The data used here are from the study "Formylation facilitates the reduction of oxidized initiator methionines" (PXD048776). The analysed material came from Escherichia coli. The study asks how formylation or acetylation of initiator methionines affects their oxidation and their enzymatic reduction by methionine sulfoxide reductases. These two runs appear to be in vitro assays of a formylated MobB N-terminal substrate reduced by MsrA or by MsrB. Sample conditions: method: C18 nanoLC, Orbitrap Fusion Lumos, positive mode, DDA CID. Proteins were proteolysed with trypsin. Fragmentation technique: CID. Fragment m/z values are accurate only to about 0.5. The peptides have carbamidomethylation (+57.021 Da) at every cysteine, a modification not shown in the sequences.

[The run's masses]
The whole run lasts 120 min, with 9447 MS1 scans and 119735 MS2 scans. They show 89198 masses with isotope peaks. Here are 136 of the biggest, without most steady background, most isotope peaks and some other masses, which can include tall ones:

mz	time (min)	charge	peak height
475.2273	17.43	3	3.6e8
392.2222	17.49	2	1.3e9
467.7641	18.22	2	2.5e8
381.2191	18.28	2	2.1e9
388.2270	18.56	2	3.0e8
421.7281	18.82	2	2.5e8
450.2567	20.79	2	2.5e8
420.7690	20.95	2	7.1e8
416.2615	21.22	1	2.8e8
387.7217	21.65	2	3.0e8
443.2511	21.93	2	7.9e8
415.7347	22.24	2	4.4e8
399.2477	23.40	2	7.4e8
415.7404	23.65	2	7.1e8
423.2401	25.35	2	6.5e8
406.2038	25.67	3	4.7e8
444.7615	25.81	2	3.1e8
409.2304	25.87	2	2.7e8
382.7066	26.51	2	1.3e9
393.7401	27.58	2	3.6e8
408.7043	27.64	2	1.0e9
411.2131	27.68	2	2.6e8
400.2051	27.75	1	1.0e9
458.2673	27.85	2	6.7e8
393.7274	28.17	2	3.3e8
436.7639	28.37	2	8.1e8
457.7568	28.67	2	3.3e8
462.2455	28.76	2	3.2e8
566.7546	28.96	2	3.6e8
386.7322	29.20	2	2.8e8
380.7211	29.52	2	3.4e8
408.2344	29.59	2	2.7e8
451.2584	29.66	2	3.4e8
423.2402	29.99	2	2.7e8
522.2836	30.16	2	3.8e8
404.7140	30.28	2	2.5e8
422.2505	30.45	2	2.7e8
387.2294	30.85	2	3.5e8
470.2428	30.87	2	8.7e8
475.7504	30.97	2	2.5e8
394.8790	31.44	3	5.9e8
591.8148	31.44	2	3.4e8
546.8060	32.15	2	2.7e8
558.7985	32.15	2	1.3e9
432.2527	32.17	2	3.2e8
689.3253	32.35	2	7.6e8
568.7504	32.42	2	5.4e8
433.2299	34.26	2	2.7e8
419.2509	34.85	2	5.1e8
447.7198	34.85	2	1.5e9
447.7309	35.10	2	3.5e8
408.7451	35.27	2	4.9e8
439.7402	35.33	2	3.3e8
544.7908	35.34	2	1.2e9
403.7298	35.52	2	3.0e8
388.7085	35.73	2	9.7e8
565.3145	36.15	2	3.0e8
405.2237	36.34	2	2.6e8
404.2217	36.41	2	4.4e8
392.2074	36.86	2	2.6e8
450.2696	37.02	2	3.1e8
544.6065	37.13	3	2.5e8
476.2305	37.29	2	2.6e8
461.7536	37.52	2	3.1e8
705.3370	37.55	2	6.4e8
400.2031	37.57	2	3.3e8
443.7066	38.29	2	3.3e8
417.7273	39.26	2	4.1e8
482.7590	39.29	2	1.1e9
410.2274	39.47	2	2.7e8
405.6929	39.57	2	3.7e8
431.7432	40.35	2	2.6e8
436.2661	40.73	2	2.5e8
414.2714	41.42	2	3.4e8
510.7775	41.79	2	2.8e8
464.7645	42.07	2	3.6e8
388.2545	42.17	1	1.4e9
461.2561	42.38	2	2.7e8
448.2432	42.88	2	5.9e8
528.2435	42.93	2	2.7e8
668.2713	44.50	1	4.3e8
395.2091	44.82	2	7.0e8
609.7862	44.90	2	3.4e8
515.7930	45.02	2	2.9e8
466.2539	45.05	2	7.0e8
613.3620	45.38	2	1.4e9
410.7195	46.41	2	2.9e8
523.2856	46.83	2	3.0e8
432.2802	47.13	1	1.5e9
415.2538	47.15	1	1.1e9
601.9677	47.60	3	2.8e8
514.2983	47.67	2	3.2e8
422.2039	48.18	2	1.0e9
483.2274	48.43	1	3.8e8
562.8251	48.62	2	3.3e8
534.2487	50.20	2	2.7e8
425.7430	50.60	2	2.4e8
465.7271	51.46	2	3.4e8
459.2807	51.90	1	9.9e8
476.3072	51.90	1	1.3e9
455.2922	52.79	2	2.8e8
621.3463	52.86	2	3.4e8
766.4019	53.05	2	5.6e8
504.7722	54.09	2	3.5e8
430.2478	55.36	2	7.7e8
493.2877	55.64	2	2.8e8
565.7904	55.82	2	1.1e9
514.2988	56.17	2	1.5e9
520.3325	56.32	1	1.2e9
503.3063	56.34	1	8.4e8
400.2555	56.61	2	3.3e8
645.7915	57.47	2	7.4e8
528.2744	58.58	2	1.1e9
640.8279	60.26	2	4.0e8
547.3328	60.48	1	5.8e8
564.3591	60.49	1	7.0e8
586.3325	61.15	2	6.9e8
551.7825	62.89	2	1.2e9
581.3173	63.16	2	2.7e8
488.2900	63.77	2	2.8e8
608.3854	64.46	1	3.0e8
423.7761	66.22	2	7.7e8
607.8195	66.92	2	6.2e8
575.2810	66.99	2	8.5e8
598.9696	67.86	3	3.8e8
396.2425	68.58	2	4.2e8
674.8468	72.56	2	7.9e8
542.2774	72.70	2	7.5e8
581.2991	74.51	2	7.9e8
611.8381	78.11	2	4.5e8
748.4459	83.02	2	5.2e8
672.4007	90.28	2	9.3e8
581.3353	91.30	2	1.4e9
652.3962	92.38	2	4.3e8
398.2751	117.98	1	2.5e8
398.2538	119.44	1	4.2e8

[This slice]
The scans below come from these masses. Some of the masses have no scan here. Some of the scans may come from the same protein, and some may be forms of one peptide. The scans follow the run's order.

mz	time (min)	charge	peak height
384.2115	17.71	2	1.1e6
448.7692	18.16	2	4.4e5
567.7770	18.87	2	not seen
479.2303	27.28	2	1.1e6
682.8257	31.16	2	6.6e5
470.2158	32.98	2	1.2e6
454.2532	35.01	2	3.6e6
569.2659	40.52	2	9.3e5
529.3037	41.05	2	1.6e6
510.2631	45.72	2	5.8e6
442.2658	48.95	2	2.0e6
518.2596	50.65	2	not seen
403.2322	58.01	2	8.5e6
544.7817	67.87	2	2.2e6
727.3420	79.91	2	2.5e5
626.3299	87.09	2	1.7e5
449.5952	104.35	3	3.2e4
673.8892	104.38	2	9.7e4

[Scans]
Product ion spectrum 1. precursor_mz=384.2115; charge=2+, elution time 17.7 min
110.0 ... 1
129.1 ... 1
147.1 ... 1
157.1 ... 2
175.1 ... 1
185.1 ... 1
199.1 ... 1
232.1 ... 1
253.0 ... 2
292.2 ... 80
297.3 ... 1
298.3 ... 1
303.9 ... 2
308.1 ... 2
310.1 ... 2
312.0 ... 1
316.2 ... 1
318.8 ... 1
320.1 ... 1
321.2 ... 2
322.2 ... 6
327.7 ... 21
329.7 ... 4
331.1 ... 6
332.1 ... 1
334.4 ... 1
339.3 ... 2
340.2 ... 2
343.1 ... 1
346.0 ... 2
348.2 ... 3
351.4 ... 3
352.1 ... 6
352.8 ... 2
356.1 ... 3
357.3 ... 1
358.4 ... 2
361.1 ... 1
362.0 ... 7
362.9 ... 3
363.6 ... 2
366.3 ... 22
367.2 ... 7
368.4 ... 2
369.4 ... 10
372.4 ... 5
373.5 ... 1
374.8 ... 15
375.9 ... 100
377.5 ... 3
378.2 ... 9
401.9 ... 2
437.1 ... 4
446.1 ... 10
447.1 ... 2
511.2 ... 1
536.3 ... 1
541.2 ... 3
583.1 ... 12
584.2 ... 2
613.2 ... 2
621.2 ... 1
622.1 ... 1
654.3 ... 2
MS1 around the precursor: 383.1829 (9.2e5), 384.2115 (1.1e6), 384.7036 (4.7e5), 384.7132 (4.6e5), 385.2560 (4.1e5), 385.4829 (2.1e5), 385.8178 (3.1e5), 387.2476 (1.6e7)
Peptide: IAHDVGR
Conf.: 0.99
Annotated peaks:
mz,ion
292.2,y5++
322.2,b3
327.7,y6++
331.1,y3
374.8,p-H2O++
437.1,b4
446.1,y4
447.1,y4 M+1
583.1,y5
584.2,y5 M+1
654.3,y6

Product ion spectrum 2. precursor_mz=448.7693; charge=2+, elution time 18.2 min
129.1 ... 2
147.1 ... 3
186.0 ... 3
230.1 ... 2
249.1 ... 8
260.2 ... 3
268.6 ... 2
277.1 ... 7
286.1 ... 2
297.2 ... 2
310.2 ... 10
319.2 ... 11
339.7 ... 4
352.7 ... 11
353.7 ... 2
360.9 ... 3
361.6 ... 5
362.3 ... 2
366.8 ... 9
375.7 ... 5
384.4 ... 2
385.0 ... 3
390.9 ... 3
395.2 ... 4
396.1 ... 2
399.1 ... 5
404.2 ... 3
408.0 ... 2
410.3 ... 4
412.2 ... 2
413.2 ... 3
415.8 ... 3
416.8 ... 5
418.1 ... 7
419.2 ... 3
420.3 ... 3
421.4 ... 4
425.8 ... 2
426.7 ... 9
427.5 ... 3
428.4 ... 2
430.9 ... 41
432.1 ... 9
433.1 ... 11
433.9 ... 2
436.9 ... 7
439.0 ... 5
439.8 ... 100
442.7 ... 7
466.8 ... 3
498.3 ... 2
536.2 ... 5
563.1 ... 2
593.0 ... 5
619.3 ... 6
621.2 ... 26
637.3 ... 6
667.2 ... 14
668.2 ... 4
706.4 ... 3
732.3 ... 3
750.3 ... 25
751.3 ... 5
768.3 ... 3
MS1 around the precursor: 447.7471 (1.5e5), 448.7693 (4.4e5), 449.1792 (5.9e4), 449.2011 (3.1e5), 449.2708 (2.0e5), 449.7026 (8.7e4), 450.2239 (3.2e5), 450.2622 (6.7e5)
Peptide: RELHTIK
Conf.: 0.95
Annotated peaks:
mz,ion
147.1,y1
260.2,y2
286.1,b2
310.2,b5-H2O++
319.2,b5++
399.1,b3
439.8,p-H2O++
498.3,y4
536.2,b4
619.3,b5-H2O
637.3,b5
732.3,b6-H2O
750.3,b6
751.3,b6 M+1

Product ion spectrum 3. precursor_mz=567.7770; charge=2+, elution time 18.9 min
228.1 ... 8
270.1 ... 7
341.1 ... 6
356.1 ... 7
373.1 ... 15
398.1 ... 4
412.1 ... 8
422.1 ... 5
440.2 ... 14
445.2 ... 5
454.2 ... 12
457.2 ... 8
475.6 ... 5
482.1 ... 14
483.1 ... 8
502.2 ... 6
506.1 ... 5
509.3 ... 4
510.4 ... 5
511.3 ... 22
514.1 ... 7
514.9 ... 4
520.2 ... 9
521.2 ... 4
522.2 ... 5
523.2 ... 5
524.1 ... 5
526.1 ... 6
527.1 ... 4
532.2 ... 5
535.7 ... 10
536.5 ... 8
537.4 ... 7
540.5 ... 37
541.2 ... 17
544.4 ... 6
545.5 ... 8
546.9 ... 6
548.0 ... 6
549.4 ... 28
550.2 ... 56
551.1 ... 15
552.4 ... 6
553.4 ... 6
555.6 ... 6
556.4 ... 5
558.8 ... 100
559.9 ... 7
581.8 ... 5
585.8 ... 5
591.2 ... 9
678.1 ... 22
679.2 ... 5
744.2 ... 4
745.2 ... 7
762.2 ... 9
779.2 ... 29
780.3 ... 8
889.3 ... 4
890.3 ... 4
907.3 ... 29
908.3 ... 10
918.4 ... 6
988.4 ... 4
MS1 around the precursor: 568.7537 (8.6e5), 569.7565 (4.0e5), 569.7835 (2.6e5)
Peptide: INQTSAM(ox)PEK
Conf.: 0.99
Annotated peaks:
mz,ion
228.1,b2
373.1,y3
440.2,b4-NH3
454.2,y8++
457.2,b4
511.3,y9++
520.2,y4
521.2,y4 M+1
526.1,b5-H2O
558.8,p-H2O++
591.2,y5
678.1,y6
679.2,y6 M+1
744.2,b7-H2O
745.2,b7-NH3
762.2,b7
779.2,y7
780.3,y7 M+1
889.3,y8-H2O
890.3,y8-NH3
907.3,y8
908.3,y8 M+1
988.4,b9

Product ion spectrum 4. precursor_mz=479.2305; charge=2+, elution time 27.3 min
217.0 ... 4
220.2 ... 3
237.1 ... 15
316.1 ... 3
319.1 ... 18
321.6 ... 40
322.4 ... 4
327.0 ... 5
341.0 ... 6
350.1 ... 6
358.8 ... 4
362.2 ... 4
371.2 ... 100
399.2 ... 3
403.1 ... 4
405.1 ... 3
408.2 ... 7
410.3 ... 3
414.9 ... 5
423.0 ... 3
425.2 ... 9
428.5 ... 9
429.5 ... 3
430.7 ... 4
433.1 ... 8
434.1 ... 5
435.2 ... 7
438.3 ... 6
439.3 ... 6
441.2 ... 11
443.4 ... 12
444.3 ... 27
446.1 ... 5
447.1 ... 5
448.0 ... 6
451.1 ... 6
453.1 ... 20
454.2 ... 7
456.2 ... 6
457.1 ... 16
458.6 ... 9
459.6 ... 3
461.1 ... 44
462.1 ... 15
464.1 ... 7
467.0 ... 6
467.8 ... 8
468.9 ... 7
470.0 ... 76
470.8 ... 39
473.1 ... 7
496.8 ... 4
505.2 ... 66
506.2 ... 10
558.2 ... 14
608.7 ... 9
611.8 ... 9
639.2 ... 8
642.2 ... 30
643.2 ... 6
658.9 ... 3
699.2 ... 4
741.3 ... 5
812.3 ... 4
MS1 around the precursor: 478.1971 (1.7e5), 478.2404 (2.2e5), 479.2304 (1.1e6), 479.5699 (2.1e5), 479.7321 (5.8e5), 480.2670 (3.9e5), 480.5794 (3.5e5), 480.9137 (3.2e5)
Peptide: TDVHWSGR
Conf.: 0.98
Annotated peaks:
mz,ion
217.0,b2
316.1,b3
319.1,y3
321.6,y5++
371.2,y6++
425.2,a4
435.2,b4-H2O
453.1,b4
454.2,b4 M+1
470.0,p-H2O++
505.2,y4
506.2,y4 M+1
639.2,b5
642.2,y5
643.2,y5 M+1
741.3,y6

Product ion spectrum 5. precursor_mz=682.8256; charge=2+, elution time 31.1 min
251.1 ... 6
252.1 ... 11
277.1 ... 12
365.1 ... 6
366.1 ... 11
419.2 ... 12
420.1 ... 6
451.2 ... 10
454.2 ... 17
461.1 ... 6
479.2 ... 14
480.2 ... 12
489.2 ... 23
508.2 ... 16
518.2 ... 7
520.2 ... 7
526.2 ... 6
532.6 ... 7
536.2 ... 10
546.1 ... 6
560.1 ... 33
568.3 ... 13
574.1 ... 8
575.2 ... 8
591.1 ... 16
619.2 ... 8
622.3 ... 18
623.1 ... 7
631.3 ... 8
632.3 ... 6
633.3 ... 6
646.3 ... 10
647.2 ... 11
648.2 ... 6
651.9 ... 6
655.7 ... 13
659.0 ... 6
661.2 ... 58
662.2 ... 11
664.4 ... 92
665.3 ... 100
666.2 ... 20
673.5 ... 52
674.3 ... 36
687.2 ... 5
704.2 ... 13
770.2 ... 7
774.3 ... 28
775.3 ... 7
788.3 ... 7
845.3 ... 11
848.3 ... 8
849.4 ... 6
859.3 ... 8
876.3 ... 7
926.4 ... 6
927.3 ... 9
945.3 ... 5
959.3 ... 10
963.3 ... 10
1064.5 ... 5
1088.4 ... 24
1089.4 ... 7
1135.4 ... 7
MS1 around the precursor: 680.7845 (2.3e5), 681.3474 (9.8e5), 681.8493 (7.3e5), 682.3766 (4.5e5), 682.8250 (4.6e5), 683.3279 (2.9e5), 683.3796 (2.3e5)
Peptide: IM(diox)ENALTANNNK
Conf.: 0.85
Annotated peaks:
mz,ion
277.1,b2
489.2,y4
520.2,b4
560.1,y5
574.1,b5-NH3
591.1,b5
661.2,y6
662.2,y6 M+1
673.5,p-H2O++
687.2,b6-NH3
704.2,b6
774.3,y7
775.3,y7 M+1
788.3,b7-NH3
845.3,y8
848.3,a8
859.3,b8-NH3
876.3,b8
959.3,y9
1088.4,y10
1089.4,y10 M+1

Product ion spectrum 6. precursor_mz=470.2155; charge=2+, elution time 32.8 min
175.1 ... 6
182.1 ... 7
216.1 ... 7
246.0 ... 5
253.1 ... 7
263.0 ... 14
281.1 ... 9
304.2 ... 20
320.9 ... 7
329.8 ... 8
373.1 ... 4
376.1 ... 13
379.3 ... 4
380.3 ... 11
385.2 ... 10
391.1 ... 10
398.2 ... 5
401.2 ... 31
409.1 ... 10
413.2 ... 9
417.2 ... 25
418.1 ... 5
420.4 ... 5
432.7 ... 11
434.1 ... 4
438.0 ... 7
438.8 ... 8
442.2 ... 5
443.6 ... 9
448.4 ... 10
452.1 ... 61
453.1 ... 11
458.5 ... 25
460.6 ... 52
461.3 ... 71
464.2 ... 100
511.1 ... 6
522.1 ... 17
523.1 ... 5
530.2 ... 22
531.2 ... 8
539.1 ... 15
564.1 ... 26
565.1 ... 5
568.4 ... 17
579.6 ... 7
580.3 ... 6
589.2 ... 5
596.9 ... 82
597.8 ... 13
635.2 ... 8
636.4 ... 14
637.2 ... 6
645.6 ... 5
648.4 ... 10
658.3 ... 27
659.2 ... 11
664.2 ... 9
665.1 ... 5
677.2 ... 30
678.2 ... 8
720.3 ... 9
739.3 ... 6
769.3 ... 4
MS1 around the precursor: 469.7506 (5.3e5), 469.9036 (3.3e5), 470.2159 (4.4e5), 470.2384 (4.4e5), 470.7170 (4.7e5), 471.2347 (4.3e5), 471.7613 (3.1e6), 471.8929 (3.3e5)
Peptide: DM(ox)LYPER
Conf.: 0.99
Annotated peaks:
mz,ion
175.1,y1
263.0,b2
304.2,y2
376.1,b3
401.2,y3
461.3,p-H2O++
511.1,a4
539.1,b4
564.1,y4
565.1,y4 M+1
677.2,y5
678.2,y5 M+1

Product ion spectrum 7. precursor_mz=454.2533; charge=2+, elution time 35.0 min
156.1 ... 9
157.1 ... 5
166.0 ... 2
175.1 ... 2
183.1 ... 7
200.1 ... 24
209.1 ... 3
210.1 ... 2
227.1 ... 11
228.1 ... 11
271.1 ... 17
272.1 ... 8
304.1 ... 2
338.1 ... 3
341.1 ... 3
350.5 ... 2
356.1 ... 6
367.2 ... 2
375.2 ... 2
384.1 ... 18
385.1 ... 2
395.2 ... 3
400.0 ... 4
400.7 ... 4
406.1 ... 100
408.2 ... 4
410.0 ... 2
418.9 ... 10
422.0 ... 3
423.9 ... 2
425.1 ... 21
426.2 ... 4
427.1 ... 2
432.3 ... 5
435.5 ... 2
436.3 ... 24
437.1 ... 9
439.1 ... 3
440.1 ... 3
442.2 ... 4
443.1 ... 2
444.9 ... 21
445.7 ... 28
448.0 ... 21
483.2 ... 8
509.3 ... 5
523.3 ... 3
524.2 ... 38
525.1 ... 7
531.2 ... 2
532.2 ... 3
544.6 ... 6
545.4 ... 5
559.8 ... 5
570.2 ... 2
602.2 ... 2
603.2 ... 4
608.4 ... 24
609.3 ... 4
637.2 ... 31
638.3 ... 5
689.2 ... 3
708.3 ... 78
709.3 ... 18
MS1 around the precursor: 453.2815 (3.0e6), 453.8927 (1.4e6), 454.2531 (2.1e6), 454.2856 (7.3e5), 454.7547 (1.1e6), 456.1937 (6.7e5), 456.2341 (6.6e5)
Peptide: AQAIVSYR
Conf.: 0.99
Annotated peaks:
mz,ion
175.1,y1
183.1,b2-NH3
200.1,b2
271.1,b3
338.1,y2
356.1,a4
367.2,b4-NH3
384.1,b4
385.1,b4 M+1
408.2,y3-NH3
418.9,y7++
425.1,y3
426.2,y3 M+1
483.2,b5
524.2,y4
525.1,y4 M+1
570.2,b6
637.2,y5
638.3,y5 M+1
708.3,y6
709.3,y6 M+1

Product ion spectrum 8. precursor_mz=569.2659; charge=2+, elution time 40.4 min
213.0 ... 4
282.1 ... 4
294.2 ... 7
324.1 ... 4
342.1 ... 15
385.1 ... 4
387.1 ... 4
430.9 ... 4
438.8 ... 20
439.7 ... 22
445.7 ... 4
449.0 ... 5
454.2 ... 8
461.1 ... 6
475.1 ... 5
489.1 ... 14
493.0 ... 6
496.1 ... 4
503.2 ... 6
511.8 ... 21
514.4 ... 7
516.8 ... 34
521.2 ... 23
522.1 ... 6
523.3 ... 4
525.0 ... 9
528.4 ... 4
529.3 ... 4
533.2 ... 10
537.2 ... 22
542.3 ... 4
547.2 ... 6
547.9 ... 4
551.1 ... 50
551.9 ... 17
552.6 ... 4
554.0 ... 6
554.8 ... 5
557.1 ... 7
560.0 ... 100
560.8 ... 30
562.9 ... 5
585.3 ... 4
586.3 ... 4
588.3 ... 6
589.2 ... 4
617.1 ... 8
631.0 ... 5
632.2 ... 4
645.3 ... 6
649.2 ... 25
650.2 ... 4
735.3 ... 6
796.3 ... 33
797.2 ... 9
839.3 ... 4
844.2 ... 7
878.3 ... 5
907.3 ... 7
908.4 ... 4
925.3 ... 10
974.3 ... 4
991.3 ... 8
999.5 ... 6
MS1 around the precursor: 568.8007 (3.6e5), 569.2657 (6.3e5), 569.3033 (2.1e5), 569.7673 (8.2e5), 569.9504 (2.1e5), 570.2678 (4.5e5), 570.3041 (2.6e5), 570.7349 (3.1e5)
Peptide: DPEFQNIM(ox)K
Conf.: 0.99
Annotated peaks:
mz,ion
213.0,b2
294.2,y2
324.1,b3-H2O
342.1,b3
489.1,b4
511.8,y8++
521.2,y4
522.1,y4 M+1
560.0,p-H2O++
617.1,b5
649.2,y5
650.2,y5 M+1
796.3,y6
797.2,y6 M+1
844.2,b7
907.3,y7-H2O
925.3,y7
974.3,b8-NH3
991.3,b8

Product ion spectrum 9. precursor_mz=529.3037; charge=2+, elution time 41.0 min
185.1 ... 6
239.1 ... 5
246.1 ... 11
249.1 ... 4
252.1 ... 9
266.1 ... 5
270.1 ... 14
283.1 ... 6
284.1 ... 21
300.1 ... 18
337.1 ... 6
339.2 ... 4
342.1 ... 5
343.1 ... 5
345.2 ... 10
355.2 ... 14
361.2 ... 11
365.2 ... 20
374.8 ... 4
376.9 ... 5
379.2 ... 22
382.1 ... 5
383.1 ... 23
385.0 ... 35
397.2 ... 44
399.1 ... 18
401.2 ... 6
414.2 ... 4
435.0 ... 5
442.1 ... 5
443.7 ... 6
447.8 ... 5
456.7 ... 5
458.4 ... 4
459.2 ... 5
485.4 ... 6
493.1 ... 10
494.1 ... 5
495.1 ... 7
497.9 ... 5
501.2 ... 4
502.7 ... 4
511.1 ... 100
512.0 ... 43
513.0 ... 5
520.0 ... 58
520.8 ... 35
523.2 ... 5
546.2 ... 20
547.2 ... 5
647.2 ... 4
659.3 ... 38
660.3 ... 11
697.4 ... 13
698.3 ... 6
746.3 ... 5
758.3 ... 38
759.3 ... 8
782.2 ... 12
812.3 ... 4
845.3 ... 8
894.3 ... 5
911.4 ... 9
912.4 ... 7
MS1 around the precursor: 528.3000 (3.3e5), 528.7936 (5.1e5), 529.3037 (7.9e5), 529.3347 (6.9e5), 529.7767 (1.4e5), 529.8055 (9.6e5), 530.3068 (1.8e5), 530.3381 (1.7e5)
Peptide: NGQVLSNVVK
Conf.: 0.99
Annotated peaks:
mz,ion
246.1,y2
283.1,b3-NH3
300.1,b3
345.2,y3
382.1,b4-NH3
399.1,b4
442.1,y4-NH3
443.7,y8++
459.2,y4
495.1,b5-NH3
520.0,p-H2O++
546.2,y5
547.2,y5 M+1
659.3,y6
660.3,y6 M+1
758.3,y7
759.3,y7 M+1
812.3,b8
911.4,b9

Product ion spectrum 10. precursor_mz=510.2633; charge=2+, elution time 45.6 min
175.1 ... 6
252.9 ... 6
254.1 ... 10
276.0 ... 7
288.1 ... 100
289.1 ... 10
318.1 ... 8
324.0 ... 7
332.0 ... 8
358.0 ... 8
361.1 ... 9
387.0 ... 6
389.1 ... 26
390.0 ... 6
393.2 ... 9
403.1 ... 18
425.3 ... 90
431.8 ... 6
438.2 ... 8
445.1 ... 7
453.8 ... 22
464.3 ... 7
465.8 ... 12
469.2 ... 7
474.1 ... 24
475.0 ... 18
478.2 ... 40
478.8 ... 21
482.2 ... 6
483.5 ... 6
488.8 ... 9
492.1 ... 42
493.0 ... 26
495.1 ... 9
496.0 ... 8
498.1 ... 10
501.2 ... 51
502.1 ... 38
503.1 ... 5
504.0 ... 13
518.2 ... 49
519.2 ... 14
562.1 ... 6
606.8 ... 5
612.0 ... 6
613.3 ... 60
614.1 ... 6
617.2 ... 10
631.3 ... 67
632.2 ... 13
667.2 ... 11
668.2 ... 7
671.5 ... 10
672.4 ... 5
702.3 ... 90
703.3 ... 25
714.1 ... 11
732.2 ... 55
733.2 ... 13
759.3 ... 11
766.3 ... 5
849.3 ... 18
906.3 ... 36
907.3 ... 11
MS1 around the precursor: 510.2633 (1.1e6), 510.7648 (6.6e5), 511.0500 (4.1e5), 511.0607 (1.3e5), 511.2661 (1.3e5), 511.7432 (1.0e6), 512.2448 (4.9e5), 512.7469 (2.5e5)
Peptide: IGM(ox)AIDDLR
Conf.: 0.99
Annotated peaks:
mz,ion
175.1,y1
288.1,y2
318.1,b3
361.1,a4
389.1,b4
390.0,b4 M+1
403.1,y3
425.3,y7++
453.8,y8++
501.2,p-H2O++
518.2,y4
519.2,y4 M+1
617.2,b6
631.3,y5
632.2,y5 M+1
702.3,y6
703.3,y6 M+1
732.2,b7
733.2,b7 M+1
849.3,y7
906.3,y8
907.3,y8 M+1

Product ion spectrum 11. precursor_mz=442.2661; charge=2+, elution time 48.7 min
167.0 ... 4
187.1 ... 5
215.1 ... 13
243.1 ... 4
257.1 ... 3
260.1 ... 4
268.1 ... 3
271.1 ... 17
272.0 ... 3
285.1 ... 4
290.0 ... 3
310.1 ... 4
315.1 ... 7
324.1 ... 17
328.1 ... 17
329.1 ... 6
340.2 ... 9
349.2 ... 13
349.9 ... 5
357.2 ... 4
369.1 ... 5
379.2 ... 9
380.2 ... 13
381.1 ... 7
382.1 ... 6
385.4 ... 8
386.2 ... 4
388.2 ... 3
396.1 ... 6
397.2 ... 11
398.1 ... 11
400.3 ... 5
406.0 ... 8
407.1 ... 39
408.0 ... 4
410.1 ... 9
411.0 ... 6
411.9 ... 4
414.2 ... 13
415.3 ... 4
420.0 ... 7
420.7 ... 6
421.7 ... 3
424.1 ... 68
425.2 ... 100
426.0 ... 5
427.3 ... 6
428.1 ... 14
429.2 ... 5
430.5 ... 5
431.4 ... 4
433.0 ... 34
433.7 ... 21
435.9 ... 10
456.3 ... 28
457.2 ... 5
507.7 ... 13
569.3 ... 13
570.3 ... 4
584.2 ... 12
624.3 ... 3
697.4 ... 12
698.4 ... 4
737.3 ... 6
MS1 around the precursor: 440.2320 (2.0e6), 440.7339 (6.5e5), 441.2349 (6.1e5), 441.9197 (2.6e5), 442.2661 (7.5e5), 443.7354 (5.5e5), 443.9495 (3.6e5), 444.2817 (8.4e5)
Peptide: ADQIPVLK
Conf.: 0.99
Annotated peaks:
mz,ion
187.1,b2
243.1,y2-NH3
260.1,y2
315.1,b3
349.2,y6++
407.1,y7++
410.1,b4-H2O
428.1,b4
429.2,b4 M+1
433.0,p-H2O++
456.3,y4
457.2,y4 M+1
569.3,y5
570.3,y5 M+1
624.3,b6
697.4,y6
698.4,y6 M+1
737.3,b7

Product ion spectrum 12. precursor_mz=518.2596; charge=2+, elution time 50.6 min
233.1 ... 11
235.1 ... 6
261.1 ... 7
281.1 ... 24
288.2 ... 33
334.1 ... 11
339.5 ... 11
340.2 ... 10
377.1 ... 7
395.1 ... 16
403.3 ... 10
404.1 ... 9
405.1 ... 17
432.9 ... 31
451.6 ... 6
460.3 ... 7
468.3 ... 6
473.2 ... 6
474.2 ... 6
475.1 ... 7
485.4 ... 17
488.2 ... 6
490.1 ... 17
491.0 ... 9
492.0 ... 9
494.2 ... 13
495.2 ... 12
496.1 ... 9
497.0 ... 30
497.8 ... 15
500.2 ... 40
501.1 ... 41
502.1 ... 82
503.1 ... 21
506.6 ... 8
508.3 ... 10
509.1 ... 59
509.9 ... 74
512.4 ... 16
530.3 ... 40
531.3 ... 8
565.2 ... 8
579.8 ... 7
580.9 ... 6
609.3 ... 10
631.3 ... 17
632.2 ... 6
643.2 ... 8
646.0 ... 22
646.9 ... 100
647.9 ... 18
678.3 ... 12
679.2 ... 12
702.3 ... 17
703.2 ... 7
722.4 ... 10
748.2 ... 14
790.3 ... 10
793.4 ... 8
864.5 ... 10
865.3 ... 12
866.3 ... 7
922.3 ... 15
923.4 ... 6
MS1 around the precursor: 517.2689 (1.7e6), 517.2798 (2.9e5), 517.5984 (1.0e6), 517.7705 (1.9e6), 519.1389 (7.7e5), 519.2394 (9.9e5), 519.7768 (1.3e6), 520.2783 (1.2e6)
Compared with scan 10, the neutral mass is about 15.99 Da heavier. Recurring here: that scan's y2, y3, y5 and y6. Shifted by that mass: scan 10's b3 to 334.1, b4 to 405.1, b7 to 748.2, y7 to 865.3, y8 to 922.3.
Peptide: IGM(diox)AIDDLR
Conf.: 0.90
Annotated peaks:
mz,ion
288.2,y2
334.1,b3
377.1,a4
403.3,y3
405.1,b4
500.2,b5-H2O
509.1,p-H2O++
631.3,y5
632.2,y5 M+1
702.3,y6
703.2,y6 M+1
748.2,b7
865.3,y7
866.3,y7 M+1
922.3,y8
923.4,y8 M+1

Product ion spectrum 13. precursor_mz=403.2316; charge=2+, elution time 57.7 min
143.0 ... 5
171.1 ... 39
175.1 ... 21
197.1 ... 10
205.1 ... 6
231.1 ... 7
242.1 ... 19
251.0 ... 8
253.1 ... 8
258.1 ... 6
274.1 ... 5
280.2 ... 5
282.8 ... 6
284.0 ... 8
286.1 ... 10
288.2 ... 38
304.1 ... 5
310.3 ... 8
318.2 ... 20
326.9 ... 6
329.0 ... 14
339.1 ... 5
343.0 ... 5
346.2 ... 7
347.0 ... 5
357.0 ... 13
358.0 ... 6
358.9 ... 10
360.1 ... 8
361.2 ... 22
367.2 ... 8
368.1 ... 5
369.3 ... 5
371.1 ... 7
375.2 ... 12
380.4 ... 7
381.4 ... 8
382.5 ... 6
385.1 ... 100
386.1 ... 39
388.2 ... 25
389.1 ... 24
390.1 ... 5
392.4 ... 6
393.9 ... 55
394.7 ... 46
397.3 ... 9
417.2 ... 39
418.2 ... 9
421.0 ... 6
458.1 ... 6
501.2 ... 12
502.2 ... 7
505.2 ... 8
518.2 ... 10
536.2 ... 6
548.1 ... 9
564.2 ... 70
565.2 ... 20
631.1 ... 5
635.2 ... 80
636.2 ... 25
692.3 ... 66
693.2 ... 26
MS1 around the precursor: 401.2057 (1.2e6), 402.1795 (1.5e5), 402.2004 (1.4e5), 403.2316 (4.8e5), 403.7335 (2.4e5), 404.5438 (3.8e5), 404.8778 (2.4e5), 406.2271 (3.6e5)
Peptide: LGAFEIR
Conf.: 0.99
Annotated peaks:
mz,ion
143.0,a2
171.1,b2
175.1,y1
242.1,b3
288.2,y2
318.2,y5++
361.2,a4
371.1,b4-H2O
393.9,p-H2O++
417.2,y3
418.2,y3 M+1
518.2,b5
564.2,y4
565.2,y4 M+1
635.2,y5
636.2,y5 M+1
692.3,y6
693.2,y6 M+1

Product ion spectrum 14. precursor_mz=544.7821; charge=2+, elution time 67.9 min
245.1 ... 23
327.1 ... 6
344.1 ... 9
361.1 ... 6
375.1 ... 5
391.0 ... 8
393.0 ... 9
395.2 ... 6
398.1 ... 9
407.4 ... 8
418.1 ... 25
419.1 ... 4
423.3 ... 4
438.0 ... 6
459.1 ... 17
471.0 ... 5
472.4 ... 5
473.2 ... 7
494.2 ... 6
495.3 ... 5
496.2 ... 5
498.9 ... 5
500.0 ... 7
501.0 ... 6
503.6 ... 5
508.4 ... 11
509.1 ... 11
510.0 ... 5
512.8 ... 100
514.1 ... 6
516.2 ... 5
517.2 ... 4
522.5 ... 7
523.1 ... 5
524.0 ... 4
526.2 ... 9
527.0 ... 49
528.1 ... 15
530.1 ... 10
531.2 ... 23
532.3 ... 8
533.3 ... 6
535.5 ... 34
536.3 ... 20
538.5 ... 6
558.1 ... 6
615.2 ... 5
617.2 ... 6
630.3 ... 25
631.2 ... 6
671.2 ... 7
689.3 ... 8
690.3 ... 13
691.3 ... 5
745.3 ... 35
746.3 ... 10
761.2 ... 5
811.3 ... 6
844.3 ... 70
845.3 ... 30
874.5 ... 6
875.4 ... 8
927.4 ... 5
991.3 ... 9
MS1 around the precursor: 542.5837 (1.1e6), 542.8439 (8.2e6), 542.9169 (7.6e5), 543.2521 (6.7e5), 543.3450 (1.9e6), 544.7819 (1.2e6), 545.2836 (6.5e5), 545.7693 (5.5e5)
Peptide: PM(ox)VDVIGWR
Conf.: 0.98
Annotated peaks:
mz,ion
245.1,b2
344.1,b3
361.1,y2
418.1,y3
419.1,y3 M+1
459.1,b4
514.1,y4-NH3
530.1,a5
531.2,y4
532.3,y4 M+1
535.5,p-H2O++
558.1,b5
630.3,y5
631.2,y5 M+1
671.2,b6
745.3,y6
746.3,y6 M+1
844.3,y7
845.3,y7 M+1
991.3,y8

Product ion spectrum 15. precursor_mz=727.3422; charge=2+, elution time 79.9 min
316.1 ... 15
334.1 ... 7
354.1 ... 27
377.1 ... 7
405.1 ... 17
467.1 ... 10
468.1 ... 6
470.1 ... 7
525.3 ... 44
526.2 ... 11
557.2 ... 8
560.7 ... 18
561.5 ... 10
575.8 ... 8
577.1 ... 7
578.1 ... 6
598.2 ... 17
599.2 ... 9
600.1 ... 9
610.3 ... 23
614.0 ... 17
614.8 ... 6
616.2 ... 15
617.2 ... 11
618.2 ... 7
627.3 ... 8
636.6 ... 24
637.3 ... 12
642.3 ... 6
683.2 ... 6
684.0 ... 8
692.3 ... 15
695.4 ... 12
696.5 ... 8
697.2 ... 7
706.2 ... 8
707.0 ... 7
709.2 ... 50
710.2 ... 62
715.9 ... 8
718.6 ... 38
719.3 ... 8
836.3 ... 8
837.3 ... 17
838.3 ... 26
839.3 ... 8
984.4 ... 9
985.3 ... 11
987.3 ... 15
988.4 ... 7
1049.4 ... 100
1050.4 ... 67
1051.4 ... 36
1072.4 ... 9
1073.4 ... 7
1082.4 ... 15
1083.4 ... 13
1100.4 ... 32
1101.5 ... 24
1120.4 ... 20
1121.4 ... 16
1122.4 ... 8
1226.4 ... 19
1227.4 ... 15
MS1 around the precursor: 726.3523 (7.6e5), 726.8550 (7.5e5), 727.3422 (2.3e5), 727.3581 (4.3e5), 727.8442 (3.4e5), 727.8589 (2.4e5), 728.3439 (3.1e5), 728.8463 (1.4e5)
Peptide: FSVAPM(ox)LDWTDR
Conf.: 0.90
Annotated peaks:
mz,ion
316.1,b3-H2O
334.1,b3
377.1,a4
405.1,b4
525.3,y8++
560.7,y9++
577.1,y4
610.3,y10++
692.3,y5
718.6,p-H2O++
1049.4,y8
1050.4,y8 M+1
1120.4,y9
1121.4,y9 M+1

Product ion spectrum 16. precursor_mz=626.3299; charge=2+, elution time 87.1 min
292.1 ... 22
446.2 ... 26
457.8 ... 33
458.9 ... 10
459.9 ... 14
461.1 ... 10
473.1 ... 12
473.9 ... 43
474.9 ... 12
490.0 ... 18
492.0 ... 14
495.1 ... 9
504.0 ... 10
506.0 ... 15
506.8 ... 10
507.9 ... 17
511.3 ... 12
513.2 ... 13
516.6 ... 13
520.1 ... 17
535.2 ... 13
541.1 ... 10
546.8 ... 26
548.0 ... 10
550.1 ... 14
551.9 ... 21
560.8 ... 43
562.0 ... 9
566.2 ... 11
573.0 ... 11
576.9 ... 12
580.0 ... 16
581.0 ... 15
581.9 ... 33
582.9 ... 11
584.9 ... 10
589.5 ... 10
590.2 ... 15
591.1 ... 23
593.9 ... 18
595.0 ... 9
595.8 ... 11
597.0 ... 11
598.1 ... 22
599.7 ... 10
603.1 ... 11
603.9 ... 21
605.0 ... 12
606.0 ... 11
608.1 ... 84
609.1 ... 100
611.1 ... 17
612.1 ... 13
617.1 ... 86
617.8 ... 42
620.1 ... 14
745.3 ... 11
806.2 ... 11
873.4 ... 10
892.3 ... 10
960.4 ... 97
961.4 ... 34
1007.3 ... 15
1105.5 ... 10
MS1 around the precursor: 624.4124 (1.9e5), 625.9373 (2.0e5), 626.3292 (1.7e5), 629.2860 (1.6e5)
Peptide: YQSQLWWIK
Conf.: 0.98
Annotated peaks:
mz,ion
292.1,b2
446.2,y3
490.0,b4-NH3
603.1,b5-NH3
617.1,p-H2O++
620.1,b5
745.3,y5
806.2,b6
873.4,y6
960.4,y7
961.4,y7 M+1
1105.5,b8

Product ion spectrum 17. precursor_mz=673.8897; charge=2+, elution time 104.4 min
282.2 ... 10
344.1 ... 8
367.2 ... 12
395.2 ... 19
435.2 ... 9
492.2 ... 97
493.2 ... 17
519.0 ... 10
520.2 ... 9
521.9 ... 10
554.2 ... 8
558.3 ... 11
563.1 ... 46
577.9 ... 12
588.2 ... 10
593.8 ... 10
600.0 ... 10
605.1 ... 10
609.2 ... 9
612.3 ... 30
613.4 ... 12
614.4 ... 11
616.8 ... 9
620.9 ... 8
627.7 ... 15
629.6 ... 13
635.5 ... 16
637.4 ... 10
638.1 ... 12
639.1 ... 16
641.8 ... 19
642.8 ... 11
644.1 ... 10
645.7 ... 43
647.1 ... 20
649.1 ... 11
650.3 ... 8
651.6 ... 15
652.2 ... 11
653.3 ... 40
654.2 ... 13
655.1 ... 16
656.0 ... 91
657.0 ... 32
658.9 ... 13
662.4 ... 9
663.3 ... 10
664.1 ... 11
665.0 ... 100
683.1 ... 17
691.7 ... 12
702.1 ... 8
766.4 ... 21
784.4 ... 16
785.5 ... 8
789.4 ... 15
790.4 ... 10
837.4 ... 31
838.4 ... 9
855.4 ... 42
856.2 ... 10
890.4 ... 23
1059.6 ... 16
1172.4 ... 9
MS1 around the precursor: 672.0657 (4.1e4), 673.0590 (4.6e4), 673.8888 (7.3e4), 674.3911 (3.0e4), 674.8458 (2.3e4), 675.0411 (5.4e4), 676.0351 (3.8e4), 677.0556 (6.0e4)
Peptide: TELLTLLAGM(ox)LR
Conf.: 0.99
Annotated peaks:
mz,ion
344.1,b3
395.2,y7++
435.2,y3
492.2,y4
493.2,y4 M+1
558.3,b5
563.1,y5
653.3,b6-H2O
654.2,b6-H2O M+1
665.0,p-H2O++
766.4,b7-H2O
784.4,b7
785.5,b7 M+1
789.4,y7
790.4,y7 M+1
837.4,b8-H2O
838.4,b8-H2O M+1
855.4,b8
856.2,b8 M+1
890.4,y8
1059.6,b10

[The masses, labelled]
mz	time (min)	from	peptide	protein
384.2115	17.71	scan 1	IAHDVGR	rapA
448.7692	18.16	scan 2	RELHTIK	rapA
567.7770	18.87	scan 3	INQTSAM(ox)PEK	dusA
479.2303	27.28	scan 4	TDVHWSGR	dusA
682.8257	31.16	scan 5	IM(diox)ENALTANNNK	xylF
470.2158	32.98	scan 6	DM(ox)LYPER	rapA
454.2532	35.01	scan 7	AQAIVSYR	ybaV
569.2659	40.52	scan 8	DPEFQNIM(ox)K	prc
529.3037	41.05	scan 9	NGQVLSNVVK	xylF
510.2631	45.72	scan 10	IGM(ox)AIDDLR	xylF
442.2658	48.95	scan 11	ADQIPVLK	prc
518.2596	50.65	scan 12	IGM(diox)AIDDLR	xylF
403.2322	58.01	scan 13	LGAFEIR	tilS
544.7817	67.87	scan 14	PM(ox)VDVIGWR	prc
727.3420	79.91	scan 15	FSVAPM(ox)LDWTDR	dusA
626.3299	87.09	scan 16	YQSQLWWIK	tilS
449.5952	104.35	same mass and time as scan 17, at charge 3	TELLTLLAGM(ox)LR	avtA
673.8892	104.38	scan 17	TELLTLLAGM(ox)LR	avtA

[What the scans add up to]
- Scans 1, 2 and 6: 3 peptides of RNA polymerase-associated protein RapA (rapA, P60241). These scans cover residues 161-167, 431-437 and 466-472 of its 968 residues.
- Scans 3, 4 and 15: 3 peptides of tRNA-dihydrouridine(20/20a) synthase (dusA, Q8X5V6). These scans cover residues 10-39 of its 345 residues.
- Scans 5, 9, 10 and 12: 3 peptides of D-xylose-binding periplasmic protein (xylF, P37387). These scans cover residues 28-36, 91-100 and 200-211 of its 330 residues.
- Scans 8, 11 and 14: 3 peptides of Tail-specific protease (prc, P23865). These scans cover residues 29-36, 291-299 and 582-590 of its 682 residues.
- Scans 13 and 16: 2 peptides of tRNA(Ile)-lysidine synthase (tilS, P52097). These scans cover residues 295-301 and 303-311 of its 432 residues.